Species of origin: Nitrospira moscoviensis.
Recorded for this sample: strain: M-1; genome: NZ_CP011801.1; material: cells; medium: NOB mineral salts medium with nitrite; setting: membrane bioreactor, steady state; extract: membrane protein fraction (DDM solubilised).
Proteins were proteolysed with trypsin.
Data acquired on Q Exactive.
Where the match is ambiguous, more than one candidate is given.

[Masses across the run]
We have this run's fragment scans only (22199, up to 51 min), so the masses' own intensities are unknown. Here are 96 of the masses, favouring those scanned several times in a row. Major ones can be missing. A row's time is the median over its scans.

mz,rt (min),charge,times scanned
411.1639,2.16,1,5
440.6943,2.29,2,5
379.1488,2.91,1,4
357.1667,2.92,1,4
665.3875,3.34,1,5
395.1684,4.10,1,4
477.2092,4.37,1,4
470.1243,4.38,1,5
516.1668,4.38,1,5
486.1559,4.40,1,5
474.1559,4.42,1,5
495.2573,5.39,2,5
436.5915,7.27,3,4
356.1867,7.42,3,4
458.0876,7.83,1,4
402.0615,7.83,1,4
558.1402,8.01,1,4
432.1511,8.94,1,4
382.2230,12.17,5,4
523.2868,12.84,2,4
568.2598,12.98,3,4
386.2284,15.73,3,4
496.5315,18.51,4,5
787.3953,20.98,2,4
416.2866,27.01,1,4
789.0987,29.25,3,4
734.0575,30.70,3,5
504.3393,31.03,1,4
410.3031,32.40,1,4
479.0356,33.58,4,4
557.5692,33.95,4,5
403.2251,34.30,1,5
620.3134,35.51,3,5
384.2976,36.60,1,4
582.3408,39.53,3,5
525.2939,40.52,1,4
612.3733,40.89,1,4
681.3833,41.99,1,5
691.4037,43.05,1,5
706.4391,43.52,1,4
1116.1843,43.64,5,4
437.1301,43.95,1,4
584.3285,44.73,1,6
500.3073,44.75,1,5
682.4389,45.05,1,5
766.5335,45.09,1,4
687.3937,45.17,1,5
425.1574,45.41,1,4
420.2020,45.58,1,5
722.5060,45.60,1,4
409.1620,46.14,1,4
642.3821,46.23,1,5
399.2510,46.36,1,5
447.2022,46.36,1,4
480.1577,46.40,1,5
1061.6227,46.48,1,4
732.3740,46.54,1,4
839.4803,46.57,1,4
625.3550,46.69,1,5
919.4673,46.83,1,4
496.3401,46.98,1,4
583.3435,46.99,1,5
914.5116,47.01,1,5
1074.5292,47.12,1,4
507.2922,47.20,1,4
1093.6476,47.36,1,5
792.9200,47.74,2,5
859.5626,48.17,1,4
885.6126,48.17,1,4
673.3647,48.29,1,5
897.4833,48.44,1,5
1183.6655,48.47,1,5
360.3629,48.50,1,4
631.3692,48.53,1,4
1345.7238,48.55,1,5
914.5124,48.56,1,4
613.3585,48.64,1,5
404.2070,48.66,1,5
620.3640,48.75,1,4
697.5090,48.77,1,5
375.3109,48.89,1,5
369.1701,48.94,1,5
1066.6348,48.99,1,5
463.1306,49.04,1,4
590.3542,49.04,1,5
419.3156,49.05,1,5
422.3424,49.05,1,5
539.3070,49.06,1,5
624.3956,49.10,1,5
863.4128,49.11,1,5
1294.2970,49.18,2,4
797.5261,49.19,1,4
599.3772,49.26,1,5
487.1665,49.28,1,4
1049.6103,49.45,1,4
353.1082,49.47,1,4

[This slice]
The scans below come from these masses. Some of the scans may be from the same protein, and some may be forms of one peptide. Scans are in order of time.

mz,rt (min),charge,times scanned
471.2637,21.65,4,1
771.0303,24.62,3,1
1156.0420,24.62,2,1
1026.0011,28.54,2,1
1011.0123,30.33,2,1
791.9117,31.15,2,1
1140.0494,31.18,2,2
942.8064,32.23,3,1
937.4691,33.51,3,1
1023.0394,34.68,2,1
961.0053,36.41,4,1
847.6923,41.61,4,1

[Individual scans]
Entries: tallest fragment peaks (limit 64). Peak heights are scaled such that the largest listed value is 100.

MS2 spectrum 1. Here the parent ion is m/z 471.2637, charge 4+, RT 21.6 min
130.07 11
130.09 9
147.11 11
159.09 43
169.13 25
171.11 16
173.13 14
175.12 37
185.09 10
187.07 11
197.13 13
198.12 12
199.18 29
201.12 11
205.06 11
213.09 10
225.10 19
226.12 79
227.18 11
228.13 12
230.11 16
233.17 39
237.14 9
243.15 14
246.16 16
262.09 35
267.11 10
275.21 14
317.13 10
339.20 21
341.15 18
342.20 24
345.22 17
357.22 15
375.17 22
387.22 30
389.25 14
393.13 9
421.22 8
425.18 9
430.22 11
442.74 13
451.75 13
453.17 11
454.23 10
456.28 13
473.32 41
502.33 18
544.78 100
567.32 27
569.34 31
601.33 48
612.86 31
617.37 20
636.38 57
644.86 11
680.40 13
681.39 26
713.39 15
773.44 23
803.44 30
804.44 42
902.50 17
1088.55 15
Interpreted peaks:
- 544.78: y9^2
- 226.12: internal PQ
- 636.38: y5
- 601.33: y10^2
- 473.32: y4
- 175.12: y1
- 387.22: y6^2
- 199.18: a2
- 567.32: b5
- 342.20: b3
- 773.44: y6
- 339.20: internal PQI
- 341.15: internal DPQ
- 345.22: y3
- 171.11: internal IG
- 246.16: y2
- 713.39: y12-NH3^2
- 1088.55: y9
- 451.75: y7^2
- 442.74: y7-H2O^2
- 680.40: b6
- 198.12: internal PQ-CO
- 187.07: internal GE
- 227.18: b2
- 453.17: internal GEEH
- 454.23: internal LDPQ
- 213.09: internal DP
- 267.11: internal EH
- 185.09: internal DP-CO
Best hit: ILDPQIIGEEHYKVAR isolated at M+1
Match confidence: 99%
Source protein: ATP synthase subunit beta (atpD, A0A0K2G7Z8)

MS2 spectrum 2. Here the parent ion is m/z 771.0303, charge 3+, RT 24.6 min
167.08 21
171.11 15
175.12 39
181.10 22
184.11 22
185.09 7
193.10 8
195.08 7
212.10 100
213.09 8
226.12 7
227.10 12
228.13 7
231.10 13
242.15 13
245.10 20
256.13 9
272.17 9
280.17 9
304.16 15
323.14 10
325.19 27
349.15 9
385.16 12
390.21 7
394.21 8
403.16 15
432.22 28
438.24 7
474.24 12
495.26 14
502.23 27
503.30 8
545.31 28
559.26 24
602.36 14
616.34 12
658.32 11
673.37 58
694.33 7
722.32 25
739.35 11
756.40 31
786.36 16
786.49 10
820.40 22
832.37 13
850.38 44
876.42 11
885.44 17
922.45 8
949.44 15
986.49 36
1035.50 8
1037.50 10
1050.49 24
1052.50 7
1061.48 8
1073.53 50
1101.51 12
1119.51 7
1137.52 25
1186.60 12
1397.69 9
Interpreted peaks:
- 212.10: internal PN
- 673.37: y6
- 1073.53: y20-H2O^2
- 850.38: b8
- 175.12: y1
- 986.49: y9-CH4SO
- 756.40: y7-CH4SO
- 545.31: y4
- 432.22: y3
- 502.23: b5
- 325.19: internal PNL
- 1137.52: y10
- 722.32: b7
- 559.26: b6
- 1050.49: y9
- 181.10: b2-CH4SO
- 820.40: y7
- 184.11: internal PN-CO
- 167.08: internal PS-H2O
- 245.10: b2
- 885.44: y8-CH4SO
- 304.16: y2
- 949.44: y8
- 171.11: internal AV
- 403.16: b4
- 495.26: b6-CH4SO
- 242.15: internal LQ
- 832.37: b8-H2O
- 231.10: internal TE
- 385.16: b4-H2O
- 616.34: y5
- 474.24: a5
- 658.32: b7-CH4SO
- 349.15: internal GYQ
- 256.13: internal PSA
- 1061.48: b10
- 213.09: internal TE-H2O
- 185.09: internal PS
- 438.24: b5-CH4SO
- 1119.51: y10-H2O
- 226.12: internal QP
- 228.13: internal NL
- 694.33: a7
Best hit: M(ox)PSAVGYQPNLSTEM(ox)GALQER
Match confidence: 99%
Source protein: ATP synthase subunit beta (atpD, A0A0K2G7Z8)

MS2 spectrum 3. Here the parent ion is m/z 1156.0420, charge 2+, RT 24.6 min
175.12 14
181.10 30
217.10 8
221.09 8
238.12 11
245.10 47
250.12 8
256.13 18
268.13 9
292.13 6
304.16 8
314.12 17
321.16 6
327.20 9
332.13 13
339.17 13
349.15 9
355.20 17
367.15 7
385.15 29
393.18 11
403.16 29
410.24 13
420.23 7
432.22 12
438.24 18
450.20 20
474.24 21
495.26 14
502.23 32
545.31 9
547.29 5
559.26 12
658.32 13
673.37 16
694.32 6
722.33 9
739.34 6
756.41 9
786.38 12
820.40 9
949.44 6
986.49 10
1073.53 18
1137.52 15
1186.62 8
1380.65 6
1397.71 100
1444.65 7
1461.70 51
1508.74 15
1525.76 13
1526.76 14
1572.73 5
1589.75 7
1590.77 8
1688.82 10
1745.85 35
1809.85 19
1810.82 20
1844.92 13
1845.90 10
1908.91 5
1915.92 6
Same neutral mass as scan 2, at another charge and at about the same time. Recurring here: scan 2's y1, y2, y3, y4, y6, y7, y8 and y10.
Interpreted peaks:
- 1397.71: y13-CH4SO
- 1461.70: y13
- 245.10: b2
- 1745.85: y16-CH4SO
- 502.23: b5
- 181.10: b2-CH4SO
- 403.16: b4
- 385.15: b4-H2O
- 474.24: a5
- 1809.85: y16
- 256.13: internal PSA
- 1073.53: y20-H2O^2
- 438.24: b5-CH4SO
- 314.12: b3-H2O
- 355.20: internal PSAV
- 673.37: y6
- 1137.52: y10
- 175.12: y1
- 495.26: b6-CH4SO
- 1526.76: y14-CH4SO 13C
- 658.32: b7-CH4SO
- 339.17: b4-CH4SO
- 1844.92: y17-CH4SO
- 1525.76: y14-CH4SO
- 332.13: b3
- 432.22: y3
- 786.38: y14-H2O^2
- 559.26: b6
- 238.12: internal PSA-H2O
- 1688.82: y15-CH4SO
- 986.49: y9-CH4SO
- 545.31: y4
- 820.40: y7
- 349.15: internal GYQ
- 268.13: b3-CH4SO
- 722.33: b7
- 756.41: y7-CH4SO
- 1590.77: y14 13C
- 217.10: a2
- 221.09: internal GY
- 304.16: y2
- 1589.75: y14
- 292.13: internal YQ
- 949.44: y8
- 1908.91: y17
- 1572.73: y14-NH3
Best hit: M(ox)PSAVGYQPNLSTEM(ox)GALQER
Match confidence: 99%
Source protein: ATP synthase subunit beta (atpD, A0A0K2G7Z8)

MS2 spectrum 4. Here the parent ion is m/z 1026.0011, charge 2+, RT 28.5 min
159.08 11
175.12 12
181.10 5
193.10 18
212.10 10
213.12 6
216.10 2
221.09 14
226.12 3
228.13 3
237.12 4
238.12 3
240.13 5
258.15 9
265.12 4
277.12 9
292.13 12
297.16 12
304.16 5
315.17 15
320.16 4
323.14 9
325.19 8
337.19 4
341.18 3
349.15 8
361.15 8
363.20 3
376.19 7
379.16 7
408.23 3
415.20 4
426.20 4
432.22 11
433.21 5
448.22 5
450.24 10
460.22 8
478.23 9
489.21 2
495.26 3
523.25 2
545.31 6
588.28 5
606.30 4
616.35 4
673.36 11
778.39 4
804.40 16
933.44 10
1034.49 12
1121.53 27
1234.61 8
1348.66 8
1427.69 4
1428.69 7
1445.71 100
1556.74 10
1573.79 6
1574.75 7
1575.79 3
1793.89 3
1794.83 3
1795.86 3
Relative to scan 2, the neutral mass is about 260.08 Da lighter. Recurring here: that scan's y1, y2, y3, y4, y5 and y6.
Interpreted peaks:
- 1445.71: y13
- 1121.53: y10
- 193.10: internal GY-CO
- 804.40: y7
- 315.17: b4
- 221.09: internal GY
- 297.16: b4-H2O
- 175.12: y1
- 292.13: internal YQ
- 1034.49: y9
- 673.36: y6
- 159.08: b2
- 432.22: y3
- 933.44: y8
- 1556.74: y14-NH3
- 212.10: internal PN
- 450.24: a5
- 258.15: b3
- 478.23: b5
- 349.15: internal GYQ
- 1234.61: y11
- 460.22: b5-H2O
- 325.19: internal PNL
- 1348.66: y12
- 1428.69: y13-NH3
- 545.31: y4
- 1573.79: y14
- 448.22: internal VGYQ
- 588.28: b6-H2O
- 240.13: b3-H2O
- 304.16: y2
- 320.16: internal VGY
- 1427.69: y13-H2O
- 778.39: y14-H2O^2
- 606.30: b6
- 616.35: y5
- 415.20: y3-NH3
- 228.13: internal NL
- 226.12: internal QP
Best hit: SAVGYQPNLSTEMGALQER
Match confidence: 99%
Source protein: ATP synthase subunit beta (atpD, A0A0K2G7Z8)

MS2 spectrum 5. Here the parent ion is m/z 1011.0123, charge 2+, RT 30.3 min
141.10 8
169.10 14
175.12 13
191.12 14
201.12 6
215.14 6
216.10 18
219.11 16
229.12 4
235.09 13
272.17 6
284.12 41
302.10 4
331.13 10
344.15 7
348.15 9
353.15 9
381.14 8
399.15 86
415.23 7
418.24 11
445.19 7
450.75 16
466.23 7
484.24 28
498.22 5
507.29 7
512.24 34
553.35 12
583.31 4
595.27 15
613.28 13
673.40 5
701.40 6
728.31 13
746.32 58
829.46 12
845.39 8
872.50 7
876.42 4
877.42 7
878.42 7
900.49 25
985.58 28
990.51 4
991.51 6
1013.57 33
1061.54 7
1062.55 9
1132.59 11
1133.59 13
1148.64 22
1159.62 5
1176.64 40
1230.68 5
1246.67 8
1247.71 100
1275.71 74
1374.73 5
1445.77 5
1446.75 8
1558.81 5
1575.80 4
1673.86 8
Interpreted peaks:
- 1247.71: a12
- 399.15: internal PADD
- 1275.71: b12
- 746.32: y7
- 284.12: internal PAD
- 1176.64: b11
- 512.24: internal PADDL
- 1013.57: b10
- 985.58: a10
- 900.49: b9
- 1148.64: a11
- 450.75: b9^2
- 613.28: internal PADDLT
- 728.31: y7-H2O
- 235.09: y2
- 829.46: b8
- 845.39: y8
- 1673.86: b16
- 344.15: internal DDL
- 507.29: b10^2
- 445.19: y4-H2O
- 701.40: b7
- 673.40: a7
- 1558.81: b15
- 1159.62: b11-NH3
- 302.10: internal ADD
Best hit: RGSITSVQAIYVPADDLTD
Match confidence: 99%
Source protein: ATP synthase subunit beta (atpD, A0A0K2G7Z8)

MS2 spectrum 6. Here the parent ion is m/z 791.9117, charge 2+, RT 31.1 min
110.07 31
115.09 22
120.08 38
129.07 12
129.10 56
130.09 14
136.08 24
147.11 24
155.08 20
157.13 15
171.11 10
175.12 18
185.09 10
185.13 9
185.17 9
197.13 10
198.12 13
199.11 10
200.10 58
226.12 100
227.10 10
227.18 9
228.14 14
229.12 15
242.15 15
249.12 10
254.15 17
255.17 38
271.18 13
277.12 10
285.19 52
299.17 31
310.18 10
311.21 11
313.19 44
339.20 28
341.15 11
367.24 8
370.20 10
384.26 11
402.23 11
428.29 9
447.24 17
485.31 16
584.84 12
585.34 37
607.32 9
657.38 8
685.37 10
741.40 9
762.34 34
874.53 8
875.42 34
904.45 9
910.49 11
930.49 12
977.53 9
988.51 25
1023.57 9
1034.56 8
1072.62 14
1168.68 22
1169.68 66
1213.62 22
Interpreted peaks:
- 129.10: y1-H2O
- 255.17: b2
- 875.42: y7
- 762.34: y6
- 110.07: H immonium
- 339.20: internal PQI
- 988.51: y8
- 147.11: y1
- 136.08: Y immonium
- 1213.62: y10
- 447.24: y3
- 130.09: y1-NH3
- 341.15: internal DPQ
- 310.18: y2
- 370.20: b3
- 227.18: a2
- 607.32: y10^2
Best hit: (fo)-ILDPQIIGEEHYK
Match confidence: 80%
Source protein: ATP synthase subunit beta (atpD, A0A0K2G7Z8), if the peptide is right

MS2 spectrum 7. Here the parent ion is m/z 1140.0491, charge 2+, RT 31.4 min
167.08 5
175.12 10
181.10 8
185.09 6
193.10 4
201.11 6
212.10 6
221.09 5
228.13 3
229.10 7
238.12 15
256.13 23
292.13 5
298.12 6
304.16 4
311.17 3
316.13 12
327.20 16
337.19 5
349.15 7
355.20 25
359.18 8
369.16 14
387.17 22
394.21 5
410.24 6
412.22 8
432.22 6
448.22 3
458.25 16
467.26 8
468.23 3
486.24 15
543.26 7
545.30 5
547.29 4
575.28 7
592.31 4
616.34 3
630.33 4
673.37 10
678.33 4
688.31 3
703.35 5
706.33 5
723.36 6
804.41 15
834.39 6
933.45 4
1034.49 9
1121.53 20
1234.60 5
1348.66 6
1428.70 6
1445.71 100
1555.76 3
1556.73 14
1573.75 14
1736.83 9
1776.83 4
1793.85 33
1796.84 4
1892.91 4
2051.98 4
Relative to scan 2, the neutral mass is about 31.99 Da lighter. The peaks in common include scan 2's y1, y2, y3, y4, y5 and y6.
Interpreted peaks:
- 1445.71: y13
- 1793.85: y16
- 355.20: internal PSAV
- 256.13: internal PSA
- 387.17: b4
- 1121.53: y10
- 458.25: a5
- 238.12: internal PSA-H2O
- 486.24: b5
- 804.41: y7
- 369.16: b4-H2O
- 1556.73: y14-NH3
- 1573.75: y14
- 316.13: b3
- 673.37: y6
- 175.12: y1
- 1736.83: y15
- 1034.49: y9
- 359.18: a4
- 412.22: internal PNLS
- 575.28: internal PSAVGY
- 229.10: b2
- 349.15: internal GYQ
- 543.26: b6
- 1428.70: y13-NH3
- 298.12: b3-H2O
- 1348.66: y12
- 185.09: internal PS
- 723.36: y13^2
- 201.11: a2
- 834.39: b8
- 432.22: y3
- 212.10: internal PN
- 706.33: b7
- 545.30: y4
- 167.08: internal PS-H2O
- 1234.60: y11
- 221.09: internal GY
- 292.13: internal YQ
- 933.45: y8
- 678.33: a7
- 193.10: internal GY-CO
- 1892.91: y17
- 304.16: y2
- 1776.83: y16-NH3
- 1555.76: y14-H2O
- 448.22: internal VGYQ
- 228.13: internal NL
- 616.34: y5
- 688.31: b7-H2O
- 468.23: b5-H2O
Best hit: MPSAVGYQPNLSTEMGALQER
Match confidence: 99%
Source protein: ATP synthase subunit beta (atpD, A0A0K2G7Z8)

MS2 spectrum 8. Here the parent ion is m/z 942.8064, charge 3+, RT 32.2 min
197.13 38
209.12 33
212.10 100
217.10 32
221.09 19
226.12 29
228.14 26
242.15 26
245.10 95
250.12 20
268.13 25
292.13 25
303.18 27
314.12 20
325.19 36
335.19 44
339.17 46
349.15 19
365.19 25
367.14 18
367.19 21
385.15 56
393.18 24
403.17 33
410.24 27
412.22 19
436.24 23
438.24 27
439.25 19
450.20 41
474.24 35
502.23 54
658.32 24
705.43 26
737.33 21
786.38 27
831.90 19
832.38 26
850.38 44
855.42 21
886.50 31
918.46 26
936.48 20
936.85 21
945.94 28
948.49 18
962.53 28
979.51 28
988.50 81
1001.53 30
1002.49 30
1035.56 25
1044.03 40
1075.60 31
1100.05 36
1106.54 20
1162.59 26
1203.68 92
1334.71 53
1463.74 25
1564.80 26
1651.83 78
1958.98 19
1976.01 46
Interpreted peaks:
- 212.10: internal PN
- 245.10: b2
- 1203.68: y11
- 988.50: y18^2
- 1651.83: y15
- 385.15: b4-H2O
- 502.23: b5
- 1334.71: y12
- 1976.01: y18
- 339.17: b4-CH4SO
- 850.38: b8
- 335.19: y3
- 1044.03: y19-NH3^2
- 325.19: internal PNL
- 474.24: a5
- 403.17: b4
- 217.10: a2
- 1075.60: y9
- 226.12: internal QP
- 962.53: y8
- 979.51: y18-H2O^2
- 786.38: b8-CH4SO
- 438.24: b5-CH4SO
- 832.38: b8-H2O
- 1564.80: y14
- 705.43: y6
- 1162.59: y21^2
- 242.15: internal LQ
- 228.14: internal NL
- 292.13: internal YQ
- 1463.74: y13
- 268.13: b3-CH4SO
- 658.32: b7-CH4SO
- 436.24: y4
- 314.12: b3-H2O
- 412.22: internal PNLS
- 349.15: internal GYQ
- 1958.98: y18-NH3
- 221.09: internal GY
Best hit: M(ox)PSAVGYQPNLSTEMGALQERITSTK isolated at M+1
Match confidence: 99%
Source protein: ATP synthase subunit beta (atpD, A0A0K2G7Z8)

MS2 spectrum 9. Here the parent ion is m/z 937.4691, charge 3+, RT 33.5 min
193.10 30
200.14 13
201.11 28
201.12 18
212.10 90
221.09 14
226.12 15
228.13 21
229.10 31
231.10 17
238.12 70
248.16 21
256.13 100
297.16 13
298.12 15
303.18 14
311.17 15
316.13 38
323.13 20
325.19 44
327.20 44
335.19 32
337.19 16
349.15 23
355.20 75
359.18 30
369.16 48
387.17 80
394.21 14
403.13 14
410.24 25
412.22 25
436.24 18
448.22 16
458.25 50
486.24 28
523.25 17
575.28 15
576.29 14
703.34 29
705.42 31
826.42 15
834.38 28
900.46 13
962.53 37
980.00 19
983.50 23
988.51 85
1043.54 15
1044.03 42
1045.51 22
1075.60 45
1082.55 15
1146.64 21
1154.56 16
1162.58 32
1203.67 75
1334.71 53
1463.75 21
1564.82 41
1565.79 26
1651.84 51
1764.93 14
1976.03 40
Interpreted peaks:
- 256.13: internal PSA
- 212.10: internal PN
- 988.51: y18^2
- 387.17: b4
- 1203.67: y11
- 355.20: internal PSAV
- 238.12: internal PSA-H2O
- 1334.71: y12
- 1651.84: y15
- 458.25: a5
- 369.16: b4-H2O
- 1075.60: y9
- 325.19: internal PNL
- 1044.03: y19-NH3^2
- 1564.82: y14
- 1976.03: y18
- 316.13: b3
- 962.53: y8
- 1162.58: y21^2
- 335.19: y3
- 229.10: b2
- 705.42: y6
- 359.18: a4
- 193.10: internal GY-CO
- 486.24: b5
- 201.11: a2
- 834.38: b8
- 412.22: internal PNLS
- 349.15: internal GYQ
- 228.13: internal NL
- 248.16: y2
- 1146.64: y10
- 1463.75: y13
- 980.00: y18-NH3^2
- 201.12: internal LS
- 436.24: y4
- 231.10: internal TE
- 448.22: internal VGYQ
- 826.42: y15^2
- 226.12: internal QP
- 298.12: b3-H2O
- 1043.54: y19-H2O^2
- 575.28: internal PSAVGY
- 221.09: internal GY
- 1764.93: y16
- 200.14: internal NL-CO
Best hit: MPSAVGYQPNLSTEMGALQERITSTK isolated at M+1
Match confidence: 99%
Source protein: ATP synthase subunit beta (atpD, A0A0K2G7Z8)

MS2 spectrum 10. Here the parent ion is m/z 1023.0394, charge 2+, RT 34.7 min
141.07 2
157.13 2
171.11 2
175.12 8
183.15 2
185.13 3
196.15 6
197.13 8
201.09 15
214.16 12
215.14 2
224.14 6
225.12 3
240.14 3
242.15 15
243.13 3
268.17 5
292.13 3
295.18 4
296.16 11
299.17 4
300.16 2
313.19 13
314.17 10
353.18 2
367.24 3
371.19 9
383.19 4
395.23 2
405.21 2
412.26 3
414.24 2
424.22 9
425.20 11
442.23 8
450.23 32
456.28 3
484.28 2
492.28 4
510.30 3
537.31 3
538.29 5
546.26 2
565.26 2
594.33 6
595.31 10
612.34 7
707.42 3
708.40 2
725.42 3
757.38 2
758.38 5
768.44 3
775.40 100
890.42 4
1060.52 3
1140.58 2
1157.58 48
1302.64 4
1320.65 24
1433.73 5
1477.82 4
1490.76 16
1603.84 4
Interpreted peaks:
- 775.40: y7
- 1157.58: y11
- 450.23: y4
- 1320.65: y12
- 1490.76: y14
- 201.09: internal AE
- 242.15: b2
- 313.19: b3
- 214.16: a2
- 425.20: b4-NH3
- 296.16: b3-NH3
- 314.17: internal LAE
- 595.31: b6-NH3
- 424.22: b4-H2O
- 371.19: internal AELG
- 442.23: b4
- 175.12: y1
- 612.34: b6
- 224.14: b2-H2O
- 594.33: b6-H2O
- 758.38: y7-NH3
- 1433.73: y13
- 268.17: internal PAV
- 538.29: b5-NH3
- 890.42: y8
- 295.18: b3-H2O
- 383.19: internal PAVD
- 1302.64: y12-H2O
- 1603.84: y15
- 1060.52: y10
- 185.13: internal LA
- 225.12: b2-NH3
- 537.31: b5-H2O
- 707.42: b7-H2O
- 243.13: internal EL
- 725.42: b7
- 300.16: internal ELG
- 157.13: internal LA-CO
- 414.24: a4
- 215.14: internal EL-CO
- 171.11: internal LG
- 757.38: y7-H2O
- 708.40: b7-NH3
- 565.26: y5
Best hit: QLAELGIYPAVDPLDSTSR
Match confidence: 90%
Source protein: ATP synthase subunit beta (atpD, A0A0K2G7Z8)

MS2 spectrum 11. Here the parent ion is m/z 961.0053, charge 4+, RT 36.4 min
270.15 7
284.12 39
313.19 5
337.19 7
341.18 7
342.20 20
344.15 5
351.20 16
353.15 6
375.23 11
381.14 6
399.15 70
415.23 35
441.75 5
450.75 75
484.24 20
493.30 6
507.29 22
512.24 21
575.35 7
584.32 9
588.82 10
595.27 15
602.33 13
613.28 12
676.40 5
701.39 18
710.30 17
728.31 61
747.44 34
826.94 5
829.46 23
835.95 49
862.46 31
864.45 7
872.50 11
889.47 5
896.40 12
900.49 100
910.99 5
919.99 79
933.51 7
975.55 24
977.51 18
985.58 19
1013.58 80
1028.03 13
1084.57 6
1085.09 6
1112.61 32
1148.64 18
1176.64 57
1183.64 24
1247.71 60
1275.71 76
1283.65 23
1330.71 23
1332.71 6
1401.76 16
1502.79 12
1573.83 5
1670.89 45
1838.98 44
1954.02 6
Against scan 5, the neutral mass is about 1819.98 Da heavier. Shared peaks include scan 5's b7, b8, b9, b9^2, b10, b10^2, b11 and b12.
Interpreted peaks:
- 900.49: b9
- 1013.58: b10
- 919.99: y18^2
- 1275.71: b12
- 450.75: b9^2
- 399.15: internal PADD
- 1247.71: a12
- 1176.64: b11
- 835.95: y16^2
- 1670.89: y16
- 1838.98: y18
- 284.12: internal PAD
- 415.23: b8^2
- 747.44: y7
- 1112.61: y10
- 862.46: y8
- 1183.64: y11
- 975.55: y9
- 1330.71: y12
- 1283.65: y25^2
- 829.46: b8
- 507.29: b10^2
- 512.24: internal PADDL
- 342.20: b7-H2O^2
- 985.58: a10
- 701.39: b7
- 1148.64: a11
- 977.51: y19^2
- 1401.76: y13
- 351.20: b7^2
- 602.33: b6
- 1028.03: y20^2
- 1502.79: y14
- 613.28: internal PADDLT
- 375.23: y3
- 872.50: a9
- 588.82: b11^2
- 584.32: b6-H2O
- 337.19: internal PAPA
- 270.15: internal PAT
- 341.18: internal APAT
- 575.35: y5
- 1084.57: y21^2
- 1954.02: y19
- 313.19: internal QAI
- 826.94: y16-H2O^2
- 344.15: internal DDL
- 676.40: y6
- 910.99: y18-H2O^2
- 441.75: b9-H2O^2
- 1573.83: y15
Best hit: RGSITSVQAIYVPADDLTDPAPATAFAHLDATTVLSR
Match confidence: 99%
Source protein: ATP synthase subunit beta (atpD, A0A0K2G7Z8)

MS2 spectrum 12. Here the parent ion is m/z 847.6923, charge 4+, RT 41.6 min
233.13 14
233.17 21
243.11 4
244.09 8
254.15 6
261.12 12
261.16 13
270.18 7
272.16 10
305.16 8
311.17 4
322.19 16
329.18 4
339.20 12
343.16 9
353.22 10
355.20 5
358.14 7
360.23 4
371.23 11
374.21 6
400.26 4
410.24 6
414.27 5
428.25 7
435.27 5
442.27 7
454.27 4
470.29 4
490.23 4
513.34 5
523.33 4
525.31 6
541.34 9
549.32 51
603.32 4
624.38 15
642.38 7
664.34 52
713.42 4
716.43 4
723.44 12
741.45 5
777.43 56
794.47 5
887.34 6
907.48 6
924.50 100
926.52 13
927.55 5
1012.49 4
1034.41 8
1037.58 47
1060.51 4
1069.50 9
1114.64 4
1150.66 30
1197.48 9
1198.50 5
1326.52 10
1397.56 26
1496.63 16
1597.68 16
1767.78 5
Interpreted peaks:
- 924.50: y7
- 777.43: y6
- 664.34: y5
- 549.32: y4
- 1037.58: y8
- 1150.66: y9
- 233.17: internal LF-CO
- 322.19: y2
- 624.38: b7-H2O
- 261.16: internal LF
- 723.44: b8-H2O
- 371.23: b4
- 353.22: b4-H2O
- 272.16: internal GLT
- 1069.50: b19^2
- 541.34: b6
- 343.16: internal QDV
- 244.09: internal EN
- 305.16: y2-NH3
- 358.14: internal NQD
- 270.18: b3
- 428.25: b5
- 642.38: b7
- 254.15: internal GLT-H2O
- 410.24: b5-H2O
- 907.48: y7-NH3
- 513.34: a6
- 741.45: b8
- 794.47: b9-H2O
- 435.27: y3
- 523.33: b6-H2O
- 329.18: internal GLTG
- 400.26: a5
- 243.11: internal NQ
- 490.23: internal FIDN
Best hit: VGLTGLTVAEYFRDEENQDVLLFIDNIFR isolated at M+1
Match confidence: 95%
Source protein: ATP synthase subunit beta (atpD, A0A0K2G7Z8)

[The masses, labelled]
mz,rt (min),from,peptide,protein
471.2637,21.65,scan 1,ILDPQIIGEEHYKVAR isolated at M+1,atpD
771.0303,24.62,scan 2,M(ox)PSAVGYQPNLSTEM(ox)GALQER,atpD
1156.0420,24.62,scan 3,M(ox)PSAVGYQPNLSTEM(ox)GALQER,atpD
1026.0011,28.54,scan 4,SAVGYQPNLSTEMGALQER,atpD
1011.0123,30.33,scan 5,RGSITSVQAIYVPADDLTD,atpD
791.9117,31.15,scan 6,(fo)-ILDPQIIGEEHYK (uncertain),"atpD, if the peptide is right"
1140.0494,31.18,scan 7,MPSAVGYQPNLSTEMGALQER,atpD
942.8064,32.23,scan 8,M(ox)PSAVGYQPNLSTEMGALQERITSTK isolated at M+1,atpD
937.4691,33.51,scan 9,MPSAVGYQPNLSTEMGALQERITSTK isolated at M+1,atpD
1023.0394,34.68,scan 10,QLAELGIYPAVDPLDSTSR,atpD
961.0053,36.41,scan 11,RGSITSVQAIYVPADDLTDPAPATAFAHLDATTVLSR,atpD
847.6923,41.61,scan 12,VGLTGLTVAEYFRDEENQDVLLFIDNIFR isolated at M+1,atpD

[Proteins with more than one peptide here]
- Scans 1, 2, 3, 4, 5, 7, 8, 9, 10, 11 and 12: 8 peptides of ATP synthase subunit beta (atpD, A0A0K2G7Z8). These scans cover residues 235-263 and 278-375 of its 480 residues. Scan 6 may belong here too.